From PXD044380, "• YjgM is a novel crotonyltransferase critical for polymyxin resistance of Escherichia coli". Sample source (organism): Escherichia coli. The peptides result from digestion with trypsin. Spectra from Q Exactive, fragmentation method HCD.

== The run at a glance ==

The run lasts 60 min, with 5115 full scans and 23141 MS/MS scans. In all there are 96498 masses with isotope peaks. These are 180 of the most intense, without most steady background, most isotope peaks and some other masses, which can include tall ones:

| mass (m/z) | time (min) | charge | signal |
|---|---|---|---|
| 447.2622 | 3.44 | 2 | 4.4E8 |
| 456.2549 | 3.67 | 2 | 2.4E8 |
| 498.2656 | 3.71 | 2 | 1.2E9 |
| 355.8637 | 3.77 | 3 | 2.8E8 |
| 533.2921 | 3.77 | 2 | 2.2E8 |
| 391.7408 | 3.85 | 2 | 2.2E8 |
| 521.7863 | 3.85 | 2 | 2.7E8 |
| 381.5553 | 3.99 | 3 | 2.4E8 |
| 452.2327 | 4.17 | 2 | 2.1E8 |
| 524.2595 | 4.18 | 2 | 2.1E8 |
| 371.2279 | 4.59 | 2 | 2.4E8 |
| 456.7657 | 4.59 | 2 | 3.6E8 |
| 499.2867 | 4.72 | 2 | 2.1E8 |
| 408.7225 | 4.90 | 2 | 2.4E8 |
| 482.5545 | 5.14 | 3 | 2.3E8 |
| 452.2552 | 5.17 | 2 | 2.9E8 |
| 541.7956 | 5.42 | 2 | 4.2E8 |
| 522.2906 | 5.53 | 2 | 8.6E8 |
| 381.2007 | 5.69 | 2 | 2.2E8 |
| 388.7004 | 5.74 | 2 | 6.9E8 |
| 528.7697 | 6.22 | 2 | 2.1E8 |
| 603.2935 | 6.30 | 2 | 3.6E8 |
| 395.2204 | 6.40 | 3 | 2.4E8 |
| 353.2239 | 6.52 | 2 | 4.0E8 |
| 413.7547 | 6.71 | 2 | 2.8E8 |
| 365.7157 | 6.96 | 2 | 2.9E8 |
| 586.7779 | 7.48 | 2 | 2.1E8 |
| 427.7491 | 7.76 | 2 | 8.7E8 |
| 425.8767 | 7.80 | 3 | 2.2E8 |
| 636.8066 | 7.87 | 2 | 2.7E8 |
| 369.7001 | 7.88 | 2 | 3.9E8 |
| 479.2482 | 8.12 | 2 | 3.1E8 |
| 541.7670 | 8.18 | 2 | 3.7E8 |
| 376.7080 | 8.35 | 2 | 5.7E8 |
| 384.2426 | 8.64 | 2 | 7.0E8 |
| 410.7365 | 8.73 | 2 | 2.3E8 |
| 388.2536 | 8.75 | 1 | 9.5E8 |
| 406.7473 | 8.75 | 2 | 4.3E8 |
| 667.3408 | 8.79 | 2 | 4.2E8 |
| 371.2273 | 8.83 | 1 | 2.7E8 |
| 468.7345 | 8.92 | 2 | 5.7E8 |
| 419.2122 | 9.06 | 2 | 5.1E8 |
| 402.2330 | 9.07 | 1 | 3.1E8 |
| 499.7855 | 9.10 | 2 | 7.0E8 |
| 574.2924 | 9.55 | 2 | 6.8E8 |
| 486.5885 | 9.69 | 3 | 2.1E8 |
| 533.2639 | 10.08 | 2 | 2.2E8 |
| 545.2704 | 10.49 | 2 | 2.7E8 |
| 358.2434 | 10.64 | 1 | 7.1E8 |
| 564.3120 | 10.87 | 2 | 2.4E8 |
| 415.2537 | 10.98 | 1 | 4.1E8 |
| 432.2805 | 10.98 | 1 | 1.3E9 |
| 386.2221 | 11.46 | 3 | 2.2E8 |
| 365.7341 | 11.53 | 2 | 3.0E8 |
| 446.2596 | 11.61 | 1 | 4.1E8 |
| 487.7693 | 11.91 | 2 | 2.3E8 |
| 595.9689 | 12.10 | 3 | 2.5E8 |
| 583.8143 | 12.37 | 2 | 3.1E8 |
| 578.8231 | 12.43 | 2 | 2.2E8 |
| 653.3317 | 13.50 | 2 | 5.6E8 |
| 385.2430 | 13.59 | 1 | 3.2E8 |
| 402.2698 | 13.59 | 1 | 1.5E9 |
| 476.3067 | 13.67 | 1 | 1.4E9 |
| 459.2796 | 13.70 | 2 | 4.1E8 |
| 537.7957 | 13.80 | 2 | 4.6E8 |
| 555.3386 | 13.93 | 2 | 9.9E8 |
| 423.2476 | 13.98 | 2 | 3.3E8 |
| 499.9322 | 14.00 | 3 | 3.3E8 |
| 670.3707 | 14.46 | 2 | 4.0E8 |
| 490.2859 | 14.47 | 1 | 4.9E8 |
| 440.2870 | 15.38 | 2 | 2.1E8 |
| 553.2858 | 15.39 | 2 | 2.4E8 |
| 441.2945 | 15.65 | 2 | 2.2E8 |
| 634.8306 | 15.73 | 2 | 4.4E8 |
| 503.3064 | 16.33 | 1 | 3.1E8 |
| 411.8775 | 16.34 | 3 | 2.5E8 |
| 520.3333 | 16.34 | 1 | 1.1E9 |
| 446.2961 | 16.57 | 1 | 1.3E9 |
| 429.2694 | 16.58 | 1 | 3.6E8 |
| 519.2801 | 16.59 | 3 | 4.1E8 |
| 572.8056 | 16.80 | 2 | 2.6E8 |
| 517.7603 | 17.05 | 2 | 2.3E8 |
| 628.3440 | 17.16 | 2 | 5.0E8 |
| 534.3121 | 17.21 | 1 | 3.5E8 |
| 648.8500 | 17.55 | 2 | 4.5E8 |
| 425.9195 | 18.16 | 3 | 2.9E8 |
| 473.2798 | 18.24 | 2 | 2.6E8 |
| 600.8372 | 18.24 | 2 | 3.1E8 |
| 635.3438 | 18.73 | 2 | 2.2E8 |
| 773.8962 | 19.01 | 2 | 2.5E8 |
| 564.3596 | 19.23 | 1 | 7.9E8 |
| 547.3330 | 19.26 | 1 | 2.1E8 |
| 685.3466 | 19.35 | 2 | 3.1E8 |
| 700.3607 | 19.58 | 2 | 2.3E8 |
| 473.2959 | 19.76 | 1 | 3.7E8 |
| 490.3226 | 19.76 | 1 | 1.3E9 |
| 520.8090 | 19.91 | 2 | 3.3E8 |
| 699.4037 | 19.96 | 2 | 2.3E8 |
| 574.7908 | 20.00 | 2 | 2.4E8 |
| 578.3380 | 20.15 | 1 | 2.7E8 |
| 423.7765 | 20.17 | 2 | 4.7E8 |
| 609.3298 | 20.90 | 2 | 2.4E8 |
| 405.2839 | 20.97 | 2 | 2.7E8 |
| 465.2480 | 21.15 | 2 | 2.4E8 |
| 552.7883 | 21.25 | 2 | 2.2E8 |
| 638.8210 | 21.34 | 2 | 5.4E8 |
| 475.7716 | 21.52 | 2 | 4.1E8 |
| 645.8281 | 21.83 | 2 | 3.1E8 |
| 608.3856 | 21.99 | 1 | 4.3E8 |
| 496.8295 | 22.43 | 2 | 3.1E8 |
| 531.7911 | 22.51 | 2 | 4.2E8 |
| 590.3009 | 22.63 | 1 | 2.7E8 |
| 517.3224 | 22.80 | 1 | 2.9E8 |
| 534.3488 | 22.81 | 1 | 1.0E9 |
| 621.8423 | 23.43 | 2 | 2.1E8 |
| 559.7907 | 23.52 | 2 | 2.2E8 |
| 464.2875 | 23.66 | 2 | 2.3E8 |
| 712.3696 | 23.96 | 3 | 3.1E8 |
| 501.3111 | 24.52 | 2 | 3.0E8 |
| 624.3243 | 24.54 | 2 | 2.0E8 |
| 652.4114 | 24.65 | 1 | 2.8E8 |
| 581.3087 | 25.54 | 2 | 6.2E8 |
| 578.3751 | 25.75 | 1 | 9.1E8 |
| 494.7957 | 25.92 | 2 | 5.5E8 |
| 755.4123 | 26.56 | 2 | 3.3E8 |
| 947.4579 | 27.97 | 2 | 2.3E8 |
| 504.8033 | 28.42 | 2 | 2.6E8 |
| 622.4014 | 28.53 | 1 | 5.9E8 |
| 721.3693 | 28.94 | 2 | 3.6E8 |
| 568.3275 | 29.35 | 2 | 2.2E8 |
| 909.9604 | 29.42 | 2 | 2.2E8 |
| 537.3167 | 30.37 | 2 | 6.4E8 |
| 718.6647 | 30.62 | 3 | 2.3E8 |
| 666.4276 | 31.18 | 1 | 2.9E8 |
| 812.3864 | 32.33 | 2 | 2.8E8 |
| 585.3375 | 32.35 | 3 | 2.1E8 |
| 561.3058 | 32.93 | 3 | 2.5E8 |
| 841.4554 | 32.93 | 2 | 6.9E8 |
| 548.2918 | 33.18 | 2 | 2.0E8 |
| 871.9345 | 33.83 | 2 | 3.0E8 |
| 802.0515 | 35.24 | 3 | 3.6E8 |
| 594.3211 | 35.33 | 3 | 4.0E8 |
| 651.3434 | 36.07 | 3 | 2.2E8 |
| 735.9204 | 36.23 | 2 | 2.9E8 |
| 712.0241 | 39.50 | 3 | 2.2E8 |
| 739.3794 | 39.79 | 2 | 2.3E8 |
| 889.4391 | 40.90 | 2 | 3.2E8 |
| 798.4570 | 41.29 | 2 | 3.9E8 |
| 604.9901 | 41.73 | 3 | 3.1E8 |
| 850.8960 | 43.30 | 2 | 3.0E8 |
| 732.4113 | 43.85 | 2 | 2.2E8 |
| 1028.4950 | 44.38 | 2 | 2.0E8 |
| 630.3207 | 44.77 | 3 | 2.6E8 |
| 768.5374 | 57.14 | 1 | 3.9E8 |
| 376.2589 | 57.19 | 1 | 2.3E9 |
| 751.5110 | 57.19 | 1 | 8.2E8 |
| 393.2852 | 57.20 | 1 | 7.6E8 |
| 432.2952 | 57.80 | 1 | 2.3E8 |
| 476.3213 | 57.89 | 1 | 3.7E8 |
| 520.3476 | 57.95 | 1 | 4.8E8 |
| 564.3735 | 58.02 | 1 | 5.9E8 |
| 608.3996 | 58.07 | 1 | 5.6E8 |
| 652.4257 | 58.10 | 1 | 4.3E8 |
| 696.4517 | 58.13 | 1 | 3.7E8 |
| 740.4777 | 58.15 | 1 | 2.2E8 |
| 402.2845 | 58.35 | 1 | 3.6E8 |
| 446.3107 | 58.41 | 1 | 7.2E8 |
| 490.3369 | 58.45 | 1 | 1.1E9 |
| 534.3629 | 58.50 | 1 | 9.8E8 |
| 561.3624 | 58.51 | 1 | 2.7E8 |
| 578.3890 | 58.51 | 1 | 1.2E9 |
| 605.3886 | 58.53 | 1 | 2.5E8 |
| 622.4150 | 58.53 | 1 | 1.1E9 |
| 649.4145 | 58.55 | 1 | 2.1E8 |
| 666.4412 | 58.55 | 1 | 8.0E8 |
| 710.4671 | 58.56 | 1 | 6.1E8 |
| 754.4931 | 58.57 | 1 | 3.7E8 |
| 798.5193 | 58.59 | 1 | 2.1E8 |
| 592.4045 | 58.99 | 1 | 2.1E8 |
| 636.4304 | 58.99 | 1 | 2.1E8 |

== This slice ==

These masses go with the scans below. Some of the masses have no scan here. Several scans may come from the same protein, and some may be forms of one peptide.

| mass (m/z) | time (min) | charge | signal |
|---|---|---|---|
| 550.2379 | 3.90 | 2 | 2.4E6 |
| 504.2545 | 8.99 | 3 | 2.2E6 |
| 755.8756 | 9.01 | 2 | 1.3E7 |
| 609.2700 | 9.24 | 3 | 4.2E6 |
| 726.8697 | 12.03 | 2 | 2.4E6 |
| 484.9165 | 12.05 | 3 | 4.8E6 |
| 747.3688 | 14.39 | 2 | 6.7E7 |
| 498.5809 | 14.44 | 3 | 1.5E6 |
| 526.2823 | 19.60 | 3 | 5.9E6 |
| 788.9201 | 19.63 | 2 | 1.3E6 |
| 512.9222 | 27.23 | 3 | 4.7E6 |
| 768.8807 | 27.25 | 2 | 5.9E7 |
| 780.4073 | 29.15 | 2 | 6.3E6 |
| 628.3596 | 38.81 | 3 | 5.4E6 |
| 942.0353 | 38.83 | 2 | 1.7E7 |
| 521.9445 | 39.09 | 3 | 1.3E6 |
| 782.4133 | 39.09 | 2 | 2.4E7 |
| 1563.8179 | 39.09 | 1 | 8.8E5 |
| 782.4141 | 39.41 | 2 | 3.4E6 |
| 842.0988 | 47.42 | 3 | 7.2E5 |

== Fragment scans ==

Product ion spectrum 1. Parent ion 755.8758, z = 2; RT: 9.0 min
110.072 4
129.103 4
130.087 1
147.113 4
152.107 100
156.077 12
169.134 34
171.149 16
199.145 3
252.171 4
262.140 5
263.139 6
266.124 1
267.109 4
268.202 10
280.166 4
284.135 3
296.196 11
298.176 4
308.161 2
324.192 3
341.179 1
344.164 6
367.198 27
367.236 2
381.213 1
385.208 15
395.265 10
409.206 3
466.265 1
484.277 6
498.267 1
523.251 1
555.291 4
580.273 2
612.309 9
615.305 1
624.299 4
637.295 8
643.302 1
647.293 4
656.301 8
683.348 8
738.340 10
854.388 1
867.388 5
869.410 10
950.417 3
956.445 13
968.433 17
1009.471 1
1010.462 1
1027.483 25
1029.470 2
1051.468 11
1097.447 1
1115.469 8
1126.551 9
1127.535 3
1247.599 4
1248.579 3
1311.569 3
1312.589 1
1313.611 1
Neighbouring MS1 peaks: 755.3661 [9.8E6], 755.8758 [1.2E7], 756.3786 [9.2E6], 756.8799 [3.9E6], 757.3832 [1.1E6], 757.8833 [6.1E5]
Putative peptide: VVK[Crotonyl]M[Oxidation]TETGGNFDK at M+1
P(correct): 90%
From: 3-hydroxydecanoyl-[acyl-carrier-protein] dehydratase (fabA, P0A6Q4)
Peak labels:
129.103 y1-H2O
130.087 y1-NH3
147.113 y1
171.149 a2
199.145 b2
262.140 y2
395.265 b3
409.206 y3
523.251 y4
580.273 y5
624.299 y11-CH4SO²⁺
637.295 y6
647.293 y11-H2O²⁺
656.301 y11²⁺
738.340 y7
867.388 y8
950.417 y9-H2O
968.433 y9
1051.468 y10-CH4SO
1115.469 y10
1247.599 y11-CH4SO

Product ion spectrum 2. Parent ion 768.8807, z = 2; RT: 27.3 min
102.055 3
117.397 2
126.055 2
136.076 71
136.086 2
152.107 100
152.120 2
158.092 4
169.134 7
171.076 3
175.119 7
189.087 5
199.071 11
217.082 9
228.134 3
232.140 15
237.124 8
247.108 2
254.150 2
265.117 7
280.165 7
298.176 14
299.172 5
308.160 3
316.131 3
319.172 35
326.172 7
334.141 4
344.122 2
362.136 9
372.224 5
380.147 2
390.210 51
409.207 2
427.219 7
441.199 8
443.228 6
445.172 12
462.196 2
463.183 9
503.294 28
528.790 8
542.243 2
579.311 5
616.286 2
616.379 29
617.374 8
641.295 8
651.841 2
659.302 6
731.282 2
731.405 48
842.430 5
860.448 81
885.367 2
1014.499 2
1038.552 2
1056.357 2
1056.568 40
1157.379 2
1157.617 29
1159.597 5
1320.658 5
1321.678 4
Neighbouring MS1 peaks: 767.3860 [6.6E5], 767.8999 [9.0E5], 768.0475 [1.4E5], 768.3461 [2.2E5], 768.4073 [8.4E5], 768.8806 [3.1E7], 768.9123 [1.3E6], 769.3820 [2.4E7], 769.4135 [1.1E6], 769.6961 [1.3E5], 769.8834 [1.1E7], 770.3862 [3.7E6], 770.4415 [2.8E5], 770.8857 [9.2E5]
Putative peptide: ESYTK[Crotonyl]EDLLASGR
P(correct): 99%
From: 3-hydroxydecanoyl-[acyl-carrier-protein] dehydratase (fabA, P0A6Q4)
Peak labels:
102.055 a1
136.076 immonium Y
158.092 y1-NH3
175.119 y1
189.087 a2
199.071 b2-H2O
217.082 b2
232.140 y2
237.124 internal YT-CO
247.108 internal YT-H2O
265.117 internal YT
280.165 internal TK[Crotonyl]-H2O
298.176 internal TK[Crotonyl]
308.160 internal K[Crotonyl]E-H2O
319.172 y3
326.172 internal K[Crotonyl]E
362.136 b3-H2O
380.147 b3
390.210 y4
409.207 internal TK[Crotonyl]E-H2O
427.219 internal TK[Crotonyl]E
441.199 internal K[Crotonyl]ED
463.183 b4-H2O
503.294 y5
528.790 y9²⁺
542.243 internal TK[Crotonyl]ED
579.311 y10²⁺
616.379 y6
651.841 y11-H2O²⁺
659.302 b5-H2O
731.405 y7
842.430 y8-H2O
860.448 y8
1038.552 y9-H2O
1056.568 y9
1157.617 y10

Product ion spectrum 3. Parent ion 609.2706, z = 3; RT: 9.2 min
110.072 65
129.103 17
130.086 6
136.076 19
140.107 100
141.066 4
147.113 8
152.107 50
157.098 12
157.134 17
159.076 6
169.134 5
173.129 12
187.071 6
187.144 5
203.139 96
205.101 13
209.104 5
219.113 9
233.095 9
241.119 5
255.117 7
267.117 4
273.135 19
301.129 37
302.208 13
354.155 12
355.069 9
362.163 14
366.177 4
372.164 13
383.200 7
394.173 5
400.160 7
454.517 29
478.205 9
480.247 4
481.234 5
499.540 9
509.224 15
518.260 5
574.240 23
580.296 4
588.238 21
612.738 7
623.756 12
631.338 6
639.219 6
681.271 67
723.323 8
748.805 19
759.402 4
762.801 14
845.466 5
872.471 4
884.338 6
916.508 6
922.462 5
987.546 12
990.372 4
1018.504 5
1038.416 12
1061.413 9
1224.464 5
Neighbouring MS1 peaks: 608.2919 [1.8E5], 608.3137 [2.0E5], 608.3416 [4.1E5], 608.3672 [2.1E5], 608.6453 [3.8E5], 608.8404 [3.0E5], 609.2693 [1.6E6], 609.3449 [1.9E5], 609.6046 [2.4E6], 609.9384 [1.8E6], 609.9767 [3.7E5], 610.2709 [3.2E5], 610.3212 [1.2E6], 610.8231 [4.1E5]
Putative peptide: unidentified

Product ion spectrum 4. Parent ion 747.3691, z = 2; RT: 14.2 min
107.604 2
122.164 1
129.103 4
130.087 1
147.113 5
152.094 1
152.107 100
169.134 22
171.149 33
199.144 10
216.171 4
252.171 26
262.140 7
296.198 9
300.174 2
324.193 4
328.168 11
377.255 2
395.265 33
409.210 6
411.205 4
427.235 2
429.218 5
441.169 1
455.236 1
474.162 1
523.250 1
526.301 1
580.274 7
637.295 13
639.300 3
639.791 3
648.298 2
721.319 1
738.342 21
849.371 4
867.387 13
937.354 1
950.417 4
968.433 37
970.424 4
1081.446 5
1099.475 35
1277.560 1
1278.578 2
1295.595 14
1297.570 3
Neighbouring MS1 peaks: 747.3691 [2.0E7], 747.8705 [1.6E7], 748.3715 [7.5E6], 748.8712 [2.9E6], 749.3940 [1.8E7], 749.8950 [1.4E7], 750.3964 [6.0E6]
Putative peptide: VVK[Crotonyl]MTETGGNFDK
P(correct): 99%
From: 3-hydroxydecanoyl-[acyl-carrier-protein] dehydratase (fabA, P0A6Q4)
Peak labels:
129.103 y1-H2O
130.087 y1-NH3
147.113 y1
171.149 a2
199.144 b2
262.140 y2
296.198 internal VK[Crotonyl]
300.174 internal K[Crotonyl]M-CO
328.168 internal K[Crotonyl]M
377.255 b3-H2O
395.265 b3
409.210 y3
411.205 internal K[Crotonyl]MT-H2O
427.235 internal VK[Crotonyl]M
429.218 internal K[Crotonyl]MT
523.250 y4
526.301 b4
580.274 y5
637.295 y6
639.300 y11-H2O²⁺
639.791 y11-NH3²⁺
648.298 y11²⁺
721.319 y7-NH3
738.342 y7
849.371 y8-H2O
867.387 y8
950.417 y9-H2O
968.433 y9
1099.475 y10
1278.578 y11-NH3
1295.595 y11

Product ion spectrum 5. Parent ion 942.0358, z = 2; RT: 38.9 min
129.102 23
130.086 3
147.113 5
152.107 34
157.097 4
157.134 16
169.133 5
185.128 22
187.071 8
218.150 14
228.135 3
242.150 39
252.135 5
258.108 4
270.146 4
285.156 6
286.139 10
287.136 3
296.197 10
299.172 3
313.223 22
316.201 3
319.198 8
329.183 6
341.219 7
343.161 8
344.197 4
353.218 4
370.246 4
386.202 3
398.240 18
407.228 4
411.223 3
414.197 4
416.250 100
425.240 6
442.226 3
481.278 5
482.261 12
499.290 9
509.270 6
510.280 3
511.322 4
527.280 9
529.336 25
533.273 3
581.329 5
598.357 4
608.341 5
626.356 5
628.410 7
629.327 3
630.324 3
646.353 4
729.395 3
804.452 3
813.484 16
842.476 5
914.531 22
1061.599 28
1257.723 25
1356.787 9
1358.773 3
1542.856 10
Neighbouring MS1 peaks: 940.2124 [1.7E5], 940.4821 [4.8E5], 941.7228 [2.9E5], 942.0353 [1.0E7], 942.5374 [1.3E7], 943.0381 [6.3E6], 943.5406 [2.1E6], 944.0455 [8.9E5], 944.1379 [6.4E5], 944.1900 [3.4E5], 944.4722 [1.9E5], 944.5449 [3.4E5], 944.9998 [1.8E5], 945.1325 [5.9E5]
Putative peptide: ALGVGEVK[Crotonyl]FTGQVLPTAK
P(correct): 99%
From: 3-hydroxydecanoyl-[acyl-carrier-protein] dehydratase (fabA, P0A6Q4)
Peak labels:
129.102 y1-H2O
130.086 y1-NH3
147.113 y1
157.097 internal GV
157.134 a2
185.128 b2
187.071 internal GE
218.150 y2
228.135 internal QV
242.150 b3
252.135 internal PTA-H2O
270.146 internal PTA
285.156 internal GQV
286.139 internal VGE
287.136 internal TGQ
296.197 internal VK[Crotonyl]
313.223 a4
316.201 internal K[Crotonyl]F-CO
319.198 y3
341.219 b4
343.161 internal GVGE
344.197 internal K[Crotonyl]F
370.246 a5
386.202 internal TGQV
398.240 b5
407.228 internal EVK[Crotonyl]-H2O
416.250 y4
425.240 internal EVK[Crotonyl]
482.261 internal GEVK[Crotonyl]
499.290 a6
509.270 b6-H2O
511.322 y5-H2O
527.280 b6
529.336 y5
598.357 a7
608.341 b7-H2O
626.356 b7
813.484 y8
914.531 y9
1061.599 y10
1257.723 y11
1356.787 y12
1542.856 y14

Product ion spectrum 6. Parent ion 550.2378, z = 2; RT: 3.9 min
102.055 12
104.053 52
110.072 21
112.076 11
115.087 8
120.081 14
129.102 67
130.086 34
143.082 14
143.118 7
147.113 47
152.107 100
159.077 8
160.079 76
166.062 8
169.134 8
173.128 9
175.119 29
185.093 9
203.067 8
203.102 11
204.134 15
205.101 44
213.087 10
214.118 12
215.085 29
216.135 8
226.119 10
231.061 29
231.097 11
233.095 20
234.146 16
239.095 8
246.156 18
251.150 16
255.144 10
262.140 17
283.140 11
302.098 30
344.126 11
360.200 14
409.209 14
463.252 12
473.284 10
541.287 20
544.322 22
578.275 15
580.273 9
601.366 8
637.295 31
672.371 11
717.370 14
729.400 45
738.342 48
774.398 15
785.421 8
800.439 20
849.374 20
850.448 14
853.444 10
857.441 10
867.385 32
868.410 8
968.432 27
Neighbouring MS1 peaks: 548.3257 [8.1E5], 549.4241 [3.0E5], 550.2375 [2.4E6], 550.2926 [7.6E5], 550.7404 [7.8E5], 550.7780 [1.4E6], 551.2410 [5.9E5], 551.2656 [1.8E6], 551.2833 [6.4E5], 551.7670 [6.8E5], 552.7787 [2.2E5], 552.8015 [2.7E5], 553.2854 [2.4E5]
Relative to scan 4, the neutral mass is about 394.26 Da lighter. Shared peaks include scan 4's y1, y2, y3, y5, y6, y7, y8 and y9.
Putative peptide: MTETGGNFDK
P(correct): 99%
From: 3-hydroxydecanoyl-[acyl-carrier-protein] dehydratase (fabA, P0A6Q4)
Peak labels:
102.055 immonium E
104.053 immonium M
120.081 immonium F
129.102 y1-H2O
130.086 y1-NH3
147.113 y1
205.101 a2
215.085 b2-H2O
233.095 b2
262.140 y2
344.126 b3-H2O
409.209 y3
580.273 y5
637.295 y6
738.342 y7
849.374 y8-H2O
867.385 y8
968.432 y9

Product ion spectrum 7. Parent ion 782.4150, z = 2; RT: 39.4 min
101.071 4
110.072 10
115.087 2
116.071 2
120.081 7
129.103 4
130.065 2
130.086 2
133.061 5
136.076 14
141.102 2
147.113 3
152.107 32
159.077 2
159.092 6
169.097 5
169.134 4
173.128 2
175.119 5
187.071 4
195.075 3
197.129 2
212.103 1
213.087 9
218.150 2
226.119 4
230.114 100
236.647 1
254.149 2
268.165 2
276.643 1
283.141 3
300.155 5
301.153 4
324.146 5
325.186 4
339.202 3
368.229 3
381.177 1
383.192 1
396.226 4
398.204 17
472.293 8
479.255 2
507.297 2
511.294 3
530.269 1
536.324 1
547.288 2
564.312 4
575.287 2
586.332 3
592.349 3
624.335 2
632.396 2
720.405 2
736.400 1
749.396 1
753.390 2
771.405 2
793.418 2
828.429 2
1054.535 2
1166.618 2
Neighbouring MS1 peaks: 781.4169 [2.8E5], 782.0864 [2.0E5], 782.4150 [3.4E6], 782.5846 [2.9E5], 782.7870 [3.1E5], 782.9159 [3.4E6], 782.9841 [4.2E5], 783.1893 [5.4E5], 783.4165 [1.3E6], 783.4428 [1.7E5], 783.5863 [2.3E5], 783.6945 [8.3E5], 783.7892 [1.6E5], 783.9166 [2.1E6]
Putative peptide: GELFGAK[Crotonyl]GPQLPAPN
P(correct): 90%
From: 3-hydroxydecanoyl-[acyl-carrier-protein] dehydratase (fabA, P0A6Q4)
Peak labels:
101.071 immonium Q
120.081 immonium F
133.061 y1
141.102 internal PA-CO
159.077 a2
169.097 internal PA
187.071 b2
212.103 y2-H2O
213.087 y2-NH3
226.119 internal PQ
230.114 y2
254.149 internal K[Crotonyl]G
268.165 internal AK[Crotonyl]
283.141 y3-H2O
300.155 b3
301.153 y3
325.186 internal GAK[Crotonyl]
339.202 internal PQL
381.177 y4-NH3
396.226 internal GPQL
398.204 y4
507.297 internal PQLPA
511.294 y5
547.288 a6
575.287 b6
736.400 y7
753.390 b7-H2O
771.405 b7
793.418 y8
828.429 b8
1166.618 b11

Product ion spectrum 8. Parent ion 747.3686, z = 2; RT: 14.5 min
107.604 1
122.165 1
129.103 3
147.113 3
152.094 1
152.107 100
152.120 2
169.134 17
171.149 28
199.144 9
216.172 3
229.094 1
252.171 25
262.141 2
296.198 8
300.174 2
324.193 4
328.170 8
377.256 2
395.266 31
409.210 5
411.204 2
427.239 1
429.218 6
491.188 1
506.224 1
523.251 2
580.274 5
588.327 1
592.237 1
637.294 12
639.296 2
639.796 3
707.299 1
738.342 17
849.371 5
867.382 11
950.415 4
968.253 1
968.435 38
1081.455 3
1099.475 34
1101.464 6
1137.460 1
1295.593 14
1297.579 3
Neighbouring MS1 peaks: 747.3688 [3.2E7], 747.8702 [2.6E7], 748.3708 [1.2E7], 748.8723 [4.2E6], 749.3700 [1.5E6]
The same precursor as scan 4 and at about the same time. The peaks in common include scan 4's y4, y5, y6, y7, y8, y9, y10 and y11.
Putative peptide: VVK[Crotonyl]MTETGGNFDK
P(correct): 99%
From: 3-hydroxydecanoyl-[acyl-carrier-protein] dehydratase (fabA, P0A6Q4)
Peak labels:
129.103 y1-H2O
147.113 y1
171.149 a2
199.144 b2
229.094 internal GGN
262.141 y2
296.198 internal VK[Crotonyl]
300.174 internal K[Crotonyl]M-CO
328.170 internal K[Crotonyl]M
377.256 b3-H2O
395.266 b3
409.210 y3
411.204 internal K[Crotonyl]MT-H2O
427.239 internal VK[Crotonyl]M
429.218 internal K[Crotonyl]MT
506.224 y4-NH3
523.251 y4
580.274 y5
637.294 y6
639.296 y11-H2O²⁺
639.796 y11-H2O²⁺ isotope
738.342 y7
849.371 y8-H2O
867.382 y8
950.415 y9-H2O
968.435 y9
1081.455 y10-H2O
1099.475 y10
1295.593 y11

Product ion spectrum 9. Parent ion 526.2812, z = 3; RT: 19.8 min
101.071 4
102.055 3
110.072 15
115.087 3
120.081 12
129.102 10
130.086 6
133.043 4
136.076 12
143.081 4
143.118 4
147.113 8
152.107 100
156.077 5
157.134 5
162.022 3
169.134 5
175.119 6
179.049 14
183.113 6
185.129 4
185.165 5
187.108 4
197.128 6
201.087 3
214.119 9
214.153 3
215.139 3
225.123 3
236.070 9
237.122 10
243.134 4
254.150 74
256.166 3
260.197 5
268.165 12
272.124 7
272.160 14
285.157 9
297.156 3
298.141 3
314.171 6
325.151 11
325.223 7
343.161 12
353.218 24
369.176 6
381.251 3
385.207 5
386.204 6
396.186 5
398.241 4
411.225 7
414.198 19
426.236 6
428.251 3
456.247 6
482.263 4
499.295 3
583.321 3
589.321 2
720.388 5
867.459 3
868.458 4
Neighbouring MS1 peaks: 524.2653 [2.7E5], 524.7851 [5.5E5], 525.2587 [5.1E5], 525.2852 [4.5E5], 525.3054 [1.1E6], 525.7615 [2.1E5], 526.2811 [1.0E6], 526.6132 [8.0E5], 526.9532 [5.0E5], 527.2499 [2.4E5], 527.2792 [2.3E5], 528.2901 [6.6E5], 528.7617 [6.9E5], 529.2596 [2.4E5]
Putative peptide: QLGK[Crotonyl]DVADVHDIAK
P(correct): 60%
From: Flavodoxin 1 (fldA, P61951), if the peptide is right
Peak labels:
101.071 a1
110.072 immonium H
129.102 y1-H2O
130.086 y1-NH3
147.113 y1
214.153 a2
225.123 b2-NH3
297.156 b5-NH3²⁺
428.251 y4-H2O
583.321 y5
868.458 y8

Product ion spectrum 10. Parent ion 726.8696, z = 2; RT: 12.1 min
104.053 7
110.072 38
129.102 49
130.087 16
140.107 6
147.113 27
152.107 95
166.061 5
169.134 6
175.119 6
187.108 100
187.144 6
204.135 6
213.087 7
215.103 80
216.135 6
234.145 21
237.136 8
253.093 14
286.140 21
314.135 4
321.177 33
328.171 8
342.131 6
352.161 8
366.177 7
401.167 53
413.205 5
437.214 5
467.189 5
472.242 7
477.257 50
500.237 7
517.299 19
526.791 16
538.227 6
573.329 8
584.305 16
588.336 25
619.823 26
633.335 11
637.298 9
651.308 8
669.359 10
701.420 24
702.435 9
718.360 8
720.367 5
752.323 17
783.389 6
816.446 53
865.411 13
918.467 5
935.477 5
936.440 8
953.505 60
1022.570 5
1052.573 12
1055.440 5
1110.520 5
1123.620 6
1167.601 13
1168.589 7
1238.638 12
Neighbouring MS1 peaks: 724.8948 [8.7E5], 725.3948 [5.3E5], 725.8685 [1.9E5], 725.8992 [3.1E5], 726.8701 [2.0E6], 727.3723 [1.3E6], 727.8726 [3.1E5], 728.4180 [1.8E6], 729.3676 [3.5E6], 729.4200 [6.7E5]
Putative peptide: DVADVHDIAK[Crotonyl]SSK
P(correct): 99%
From: Flavodoxin 1 (fldA, P61951)
Peak labels:
110.072 immonium H
129.102 y1-H2O
130.087 y1-NH3
147.113 y1
187.108 a2
215.103 b2
216.135 y2-H2O
234.145 y2
237.136 internal VH
253.093 internal HD
286.140 b3
321.177 y3
352.161 internal DVH
366.177 internal HDI
401.167 b4
437.214 internal HDIA
467.189 internal DVHD
472.242 a5
477.257 y8²⁺
500.237 b5
517.299 y4
526.791 y9²⁺
584.305 y10²⁺
588.336 y5
619.823 y11²⁺
637.298 b6
669.359 y12²⁺
701.420 y6
718.360 p-NH3²⁺
752.323 b7
816.446 y7
865.411 b8
936.440 b9
953.505 y8
1052.573 y9
1167.601 y10
1238.638 y11

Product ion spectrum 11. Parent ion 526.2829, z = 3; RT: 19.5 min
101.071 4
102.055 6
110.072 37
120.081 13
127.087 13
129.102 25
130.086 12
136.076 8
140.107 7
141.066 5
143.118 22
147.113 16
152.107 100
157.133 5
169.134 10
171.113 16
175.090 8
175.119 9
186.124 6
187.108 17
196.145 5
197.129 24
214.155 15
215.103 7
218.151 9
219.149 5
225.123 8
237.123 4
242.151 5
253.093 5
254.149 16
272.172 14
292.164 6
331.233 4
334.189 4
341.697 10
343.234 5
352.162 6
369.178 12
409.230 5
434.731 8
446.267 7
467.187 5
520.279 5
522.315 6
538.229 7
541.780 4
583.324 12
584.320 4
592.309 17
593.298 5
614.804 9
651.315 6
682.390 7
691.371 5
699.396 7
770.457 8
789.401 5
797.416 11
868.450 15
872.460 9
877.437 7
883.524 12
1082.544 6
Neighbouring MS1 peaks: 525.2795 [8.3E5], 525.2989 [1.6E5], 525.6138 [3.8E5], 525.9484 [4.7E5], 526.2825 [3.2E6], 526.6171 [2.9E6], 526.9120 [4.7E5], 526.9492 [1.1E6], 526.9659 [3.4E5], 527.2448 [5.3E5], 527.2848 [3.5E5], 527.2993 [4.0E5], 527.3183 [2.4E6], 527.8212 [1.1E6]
Putative peptide: QLGK[Crotonyl]DVADVHDIAK
P(correct): 99%
From: Flavodoxin 1 (fldA, P61951)
Peak labels:
101.071 a1
110.072 immonium H
129.102 y1-H2O
130.086 y1-NH3
147.113 y1
214.155 a2
218.151 y2
225.123 b2-NH3
242.151 b2
292.164 y5²⁺
331.233 y3
341.697 y6²⁺
352.162 internal DVH
369.178 internal GK[Crotonyl]D
434.731 y8²⁺
446.267 y4
467.187 internal DVHD
520.279 p-H2O³⁺
541.780 y10²⁺
583.324 y5
592.309 b5-H2O
593.298 b5-NH3
614.804 b11-H2O²⁺
682.390 y6
691.371 b6-H2O
797.416 y7
868.450 y8
877.437 b8-H2O
1082.544 y10

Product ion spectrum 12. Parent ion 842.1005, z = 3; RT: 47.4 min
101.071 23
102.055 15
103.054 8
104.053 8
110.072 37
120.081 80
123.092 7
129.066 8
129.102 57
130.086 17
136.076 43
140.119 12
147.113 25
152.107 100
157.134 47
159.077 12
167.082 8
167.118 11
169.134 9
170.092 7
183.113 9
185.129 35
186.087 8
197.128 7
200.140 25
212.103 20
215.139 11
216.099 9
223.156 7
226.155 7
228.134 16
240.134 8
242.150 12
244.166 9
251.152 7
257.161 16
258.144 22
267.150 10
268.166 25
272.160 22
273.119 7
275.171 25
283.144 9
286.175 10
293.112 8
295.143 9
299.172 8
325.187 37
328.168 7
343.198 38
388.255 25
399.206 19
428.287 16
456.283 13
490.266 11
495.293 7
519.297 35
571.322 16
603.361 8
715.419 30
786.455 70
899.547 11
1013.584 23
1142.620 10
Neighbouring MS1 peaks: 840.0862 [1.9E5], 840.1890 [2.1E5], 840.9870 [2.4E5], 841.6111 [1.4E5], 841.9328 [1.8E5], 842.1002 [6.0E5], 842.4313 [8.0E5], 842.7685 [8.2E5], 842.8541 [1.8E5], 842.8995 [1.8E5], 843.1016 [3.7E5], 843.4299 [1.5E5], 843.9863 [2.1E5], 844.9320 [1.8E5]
Putative peptide: AITGIFFGSDTGNTENIAK[Crotonyl]MIQK
P(correct): 99%
From: Flavodoxin 1 (fldA, P61951)
Peak labels:
101.071 immonium Q
102.055 immonium E
104.053 immonium M
120.081 immonium F
129.102 y1-H2O
130.086 y1-NH3
147.113 y1
157.134 a2
159.077 internal TG
167.118 b2-H2O
185.129 b2
197.128 internal IT-H2O
200.140 internal NI-CO
215.139 internal IT
216.099 internal NT
228.134 internal NI
242.150 internal IQ
257.161 y2-H2O
258.144 y2-NH3
267.150 internal FF-CO
268.166 b3-H2O
272.160 internal ITG
273.119 internal TGN
275.171 y2
286.175 b3
295.143 internal FF
299.172 internal NIA
325.187 b4-H2O
328.168 internal K[Crotonyl]M
343.198 b4
388.255 y3
399.206 internal AK[Crotonyl]M
428.287 a5
456.283 b5
495.293 internal NIAK[Crotonyl]
519.297 y4
715.419 y5
786.455 y6
899.547 y7
1013.584 y8
1142.620 y9

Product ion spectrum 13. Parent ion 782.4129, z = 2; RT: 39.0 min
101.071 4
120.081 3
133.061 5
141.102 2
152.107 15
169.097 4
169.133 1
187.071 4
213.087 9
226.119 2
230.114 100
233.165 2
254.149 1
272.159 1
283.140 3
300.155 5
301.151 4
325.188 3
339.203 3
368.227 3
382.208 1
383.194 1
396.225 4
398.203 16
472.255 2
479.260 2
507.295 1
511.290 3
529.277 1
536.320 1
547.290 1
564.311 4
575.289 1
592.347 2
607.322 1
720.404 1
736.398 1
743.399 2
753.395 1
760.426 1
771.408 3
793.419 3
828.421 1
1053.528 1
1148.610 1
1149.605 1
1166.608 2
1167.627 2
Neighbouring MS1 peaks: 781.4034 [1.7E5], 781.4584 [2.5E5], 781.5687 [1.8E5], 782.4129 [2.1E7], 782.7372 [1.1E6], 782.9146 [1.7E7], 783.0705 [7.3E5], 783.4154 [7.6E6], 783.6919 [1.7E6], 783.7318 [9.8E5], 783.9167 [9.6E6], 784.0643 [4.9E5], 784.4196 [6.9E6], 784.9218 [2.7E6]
Same precursor as scan 7 and at about the same time. Shared peaks include that scan's b11, y1, y2, y3, y4, y5, y7 and y8.
Putative peptide: GELFGAK[Crotonyl]GPQLPAPN
P(correct): 90%
From: 3-hydroxydecanoyl-[acyl-carrier-protein] dehydratase (fabA, P0A6Q4)
Peak labels:
101.071 immonium Q
120.081 immonium F
133.061 y1
141.102 internal PA-CO
169.097 internal PA
187.071 b2
213.087 y2-NH3
226.119 internal PQ
230.114 y2
254.149 internal K[Crotonyl]G
272.159 a3
283.140 y3-H2O
300.155 b3
301.151 y3
325.188 internal GAK[Crotonyl]
339.203 internal PQL
382.208 internal GAK[Crotonyl]G
396.225 internal GPQL
398.203 y4
472.255 internal FGAK[Crotonyl]
479.260 internal K[Crotonyl]GPQ
507.295 internal PQLPA
511.290 y5
547.290 a6
575.289 b6
736.398 y7
753.395 b7-H2O
771.408 b7
793.419 y8
828.421 b8
1053.528 b10
1148.610 b11-H2O
1149.605 b11-NH3
1166.608 b11

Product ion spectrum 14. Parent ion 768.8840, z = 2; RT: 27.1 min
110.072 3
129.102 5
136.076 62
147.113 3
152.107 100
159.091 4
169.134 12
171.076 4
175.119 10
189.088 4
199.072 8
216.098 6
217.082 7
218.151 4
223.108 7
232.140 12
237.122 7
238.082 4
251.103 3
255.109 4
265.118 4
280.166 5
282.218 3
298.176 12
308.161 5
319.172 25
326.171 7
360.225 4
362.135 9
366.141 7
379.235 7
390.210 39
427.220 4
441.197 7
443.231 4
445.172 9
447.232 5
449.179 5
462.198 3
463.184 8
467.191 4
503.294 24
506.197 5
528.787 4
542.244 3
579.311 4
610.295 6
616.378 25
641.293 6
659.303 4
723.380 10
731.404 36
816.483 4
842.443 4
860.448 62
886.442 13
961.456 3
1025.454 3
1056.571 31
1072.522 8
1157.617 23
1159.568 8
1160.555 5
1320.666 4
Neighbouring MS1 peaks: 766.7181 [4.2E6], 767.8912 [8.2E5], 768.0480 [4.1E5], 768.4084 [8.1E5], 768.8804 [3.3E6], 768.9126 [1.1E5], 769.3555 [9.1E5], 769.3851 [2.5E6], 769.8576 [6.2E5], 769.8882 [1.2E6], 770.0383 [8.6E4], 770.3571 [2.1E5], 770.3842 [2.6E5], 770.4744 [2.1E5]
The same precursor as scan 2 and at about the same time. The peaks in common include scan 2's y5, y6, y7, y8, y9, y9²⁺, y10 and y10²⁺.
Putative peptide: ESYTK[Crotonyl]EDLLASGR
P(correct): 99%
From: 3-hydroxydecanoyl-[acyl-carrier-protein] dehydratase (fabA, P0A6Q4)
Peak labels:
136.076 immonium Y
175.119 y1
189.088 a2
199.072 b2-H2O
217.082 b2
223.108 internal SY-CO
232.140 y2
237.122 internal YT-CO
251.103 internal SY
265.118 internal YT
280.166 internal TK[Crotonyl]-H2O
298.176 internal TK[Crotonyl]
308.161 internal K[Crotonyl]E-H2O
319.172 y3
326.171 internal K[Crotonyl]E
362.135 b3-H2O
390.210 y4
427.220 internal TK[Crotonyl]E
441.197 internal K[Crotonyl]ED
463.184 b4-H2O
503.294 y5
528.787 y9²⁺
542.244 internal TK[Crotonyl]ED
579.311 y10²⁺
616.378 y6
659.303 b5-H2O
731.404 y7
842.443 y8-H2O
860.448 y8
1056.571 y9
1157.617 y10
Further peaks fit a co-eluting peptide: GASYSWYLYSANR (2+), giving b3 216.098, y4 447.232, y5 610.295, y6 723.380, y7 886.442, y8 1072.522

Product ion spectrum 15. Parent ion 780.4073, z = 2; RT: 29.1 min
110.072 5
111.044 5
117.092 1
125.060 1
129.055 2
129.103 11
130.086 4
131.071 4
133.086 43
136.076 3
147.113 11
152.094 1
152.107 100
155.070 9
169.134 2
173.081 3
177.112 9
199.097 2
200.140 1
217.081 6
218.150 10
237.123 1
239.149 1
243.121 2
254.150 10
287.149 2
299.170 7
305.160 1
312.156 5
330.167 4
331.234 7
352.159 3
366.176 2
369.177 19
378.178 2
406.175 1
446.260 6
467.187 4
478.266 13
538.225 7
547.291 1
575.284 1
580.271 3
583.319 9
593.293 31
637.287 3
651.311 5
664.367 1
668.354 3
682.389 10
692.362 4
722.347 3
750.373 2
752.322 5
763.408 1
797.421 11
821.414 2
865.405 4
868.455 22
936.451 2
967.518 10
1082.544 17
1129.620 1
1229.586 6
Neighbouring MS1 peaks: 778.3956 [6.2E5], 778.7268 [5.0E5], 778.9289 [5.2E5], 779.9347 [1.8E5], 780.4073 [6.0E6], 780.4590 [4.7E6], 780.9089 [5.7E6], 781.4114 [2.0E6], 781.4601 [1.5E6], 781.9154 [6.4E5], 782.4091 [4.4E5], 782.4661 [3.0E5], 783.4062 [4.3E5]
Relative to scan 11, the neutral mass is about 17.03 Da lighter. Recurring here: that scan's y2, y3, y4, y5, y6, y7, y8 and y10.
Putative peptide: [Gln->pyro-Glu]-QLGK[Crotonyl]DVADVHDIAK
P(correct): 99%
From: Flavodoxin 1 (fldA, P61951)
Peak labels:
110.072 immonium H
129.103 y1-H2O
130.086 y1-NH3
147.113 y1
200.140 y2-H2O
218.150 y2
254.150 a3
331.234 y3
352.159 internal DVH
366.176 internal HDI
369.177 internal GK[Crotonyl]D
446.260 y4
467.187 internal DVHD
478.266 b4
575.284 b5-H2O
583.319 y5
593.293 b5
664.367 a6
668.354 y12²⁺
682.389 y6
692.362 b6
763.408 b7
797.421 y7
868.455 y8
967.518 y9
1082.544 y10
1229.586 b11

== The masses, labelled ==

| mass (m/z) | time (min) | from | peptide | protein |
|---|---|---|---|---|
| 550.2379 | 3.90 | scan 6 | MTETGGNFDK | fabA |
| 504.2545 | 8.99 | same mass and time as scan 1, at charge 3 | VVK[Crotonyl]M[Oxidation]TETGGNFDK at M+1 | fabA |
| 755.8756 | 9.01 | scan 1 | VVK[Crotonyl]M[Oxidation]TETGGNFDK at M+1 | fabA |
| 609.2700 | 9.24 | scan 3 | unassigned | - |
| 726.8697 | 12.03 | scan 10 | DVADVHDIAK[Crotonyl]SSK | fldA |
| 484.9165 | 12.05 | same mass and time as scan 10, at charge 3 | DVADVHDIAK[Crotonyl]SSK | fldA |
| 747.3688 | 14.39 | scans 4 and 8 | VVK[Crotonyl]MTETGGNFDK | fabA |
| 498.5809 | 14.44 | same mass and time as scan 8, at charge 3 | VVK[Crotonyl]MTETGGNFDK | fabA |
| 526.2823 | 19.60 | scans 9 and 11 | QLGK[Crotonyl]DVADVHDIAK | fldA |
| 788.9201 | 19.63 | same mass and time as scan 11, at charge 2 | QLGK[Crotonyl]DVADVHDIAK | fldA |
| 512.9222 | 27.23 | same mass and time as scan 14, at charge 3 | ESYTK[Crotonyl]EDLLASGR | fabA |
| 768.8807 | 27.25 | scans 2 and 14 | ESYTK[Crotonyl]EDLLASGR | fabA |
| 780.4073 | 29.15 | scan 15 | [Gln->pyro-Glu]-QLGK[Crotonyl]DVADVHDIAK | fldA |
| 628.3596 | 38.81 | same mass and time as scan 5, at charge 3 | ALGVGEVK[Crotonyl]FTGQVLPTAK | fabA |
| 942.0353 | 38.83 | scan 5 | ALGVGEVK[Crotonyl]FTGQVLPTAK | fabA |
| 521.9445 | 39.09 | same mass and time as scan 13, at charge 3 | GELFGAK[Crotonyl]GPQLPAPN | fabA |
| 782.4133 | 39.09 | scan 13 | GELFGAK[Crotonyl]GPQLPAPN | fabA |
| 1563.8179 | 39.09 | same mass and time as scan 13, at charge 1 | GELFGAK[Crotonyl]GPQLPAPN | fabA |
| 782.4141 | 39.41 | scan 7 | GELFGAK[Crotonyl]GPQLPAPN | fabA |
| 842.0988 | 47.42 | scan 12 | AITGIFFGSDTGNTENIAK[Crotonyl]MIQK | fldA |

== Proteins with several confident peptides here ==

- Scans 1, 2, 4, 5, 6, 7, 8, 13 and 14: 5 peptides of 3-hydroxydecanoyl-[acyl-carrier-protein] dehydratase (fabA, P0A6Q4). These scans cover residues 6-33, 40-52 and 106-123 of its 172 residues.
- Scans 10, 11, 12 and 15: 3 peptides of Flavodoxin 1 (fldA, P61951). These scans cover residues 2-41 of its 176 residues. Scan 9 may belong here too.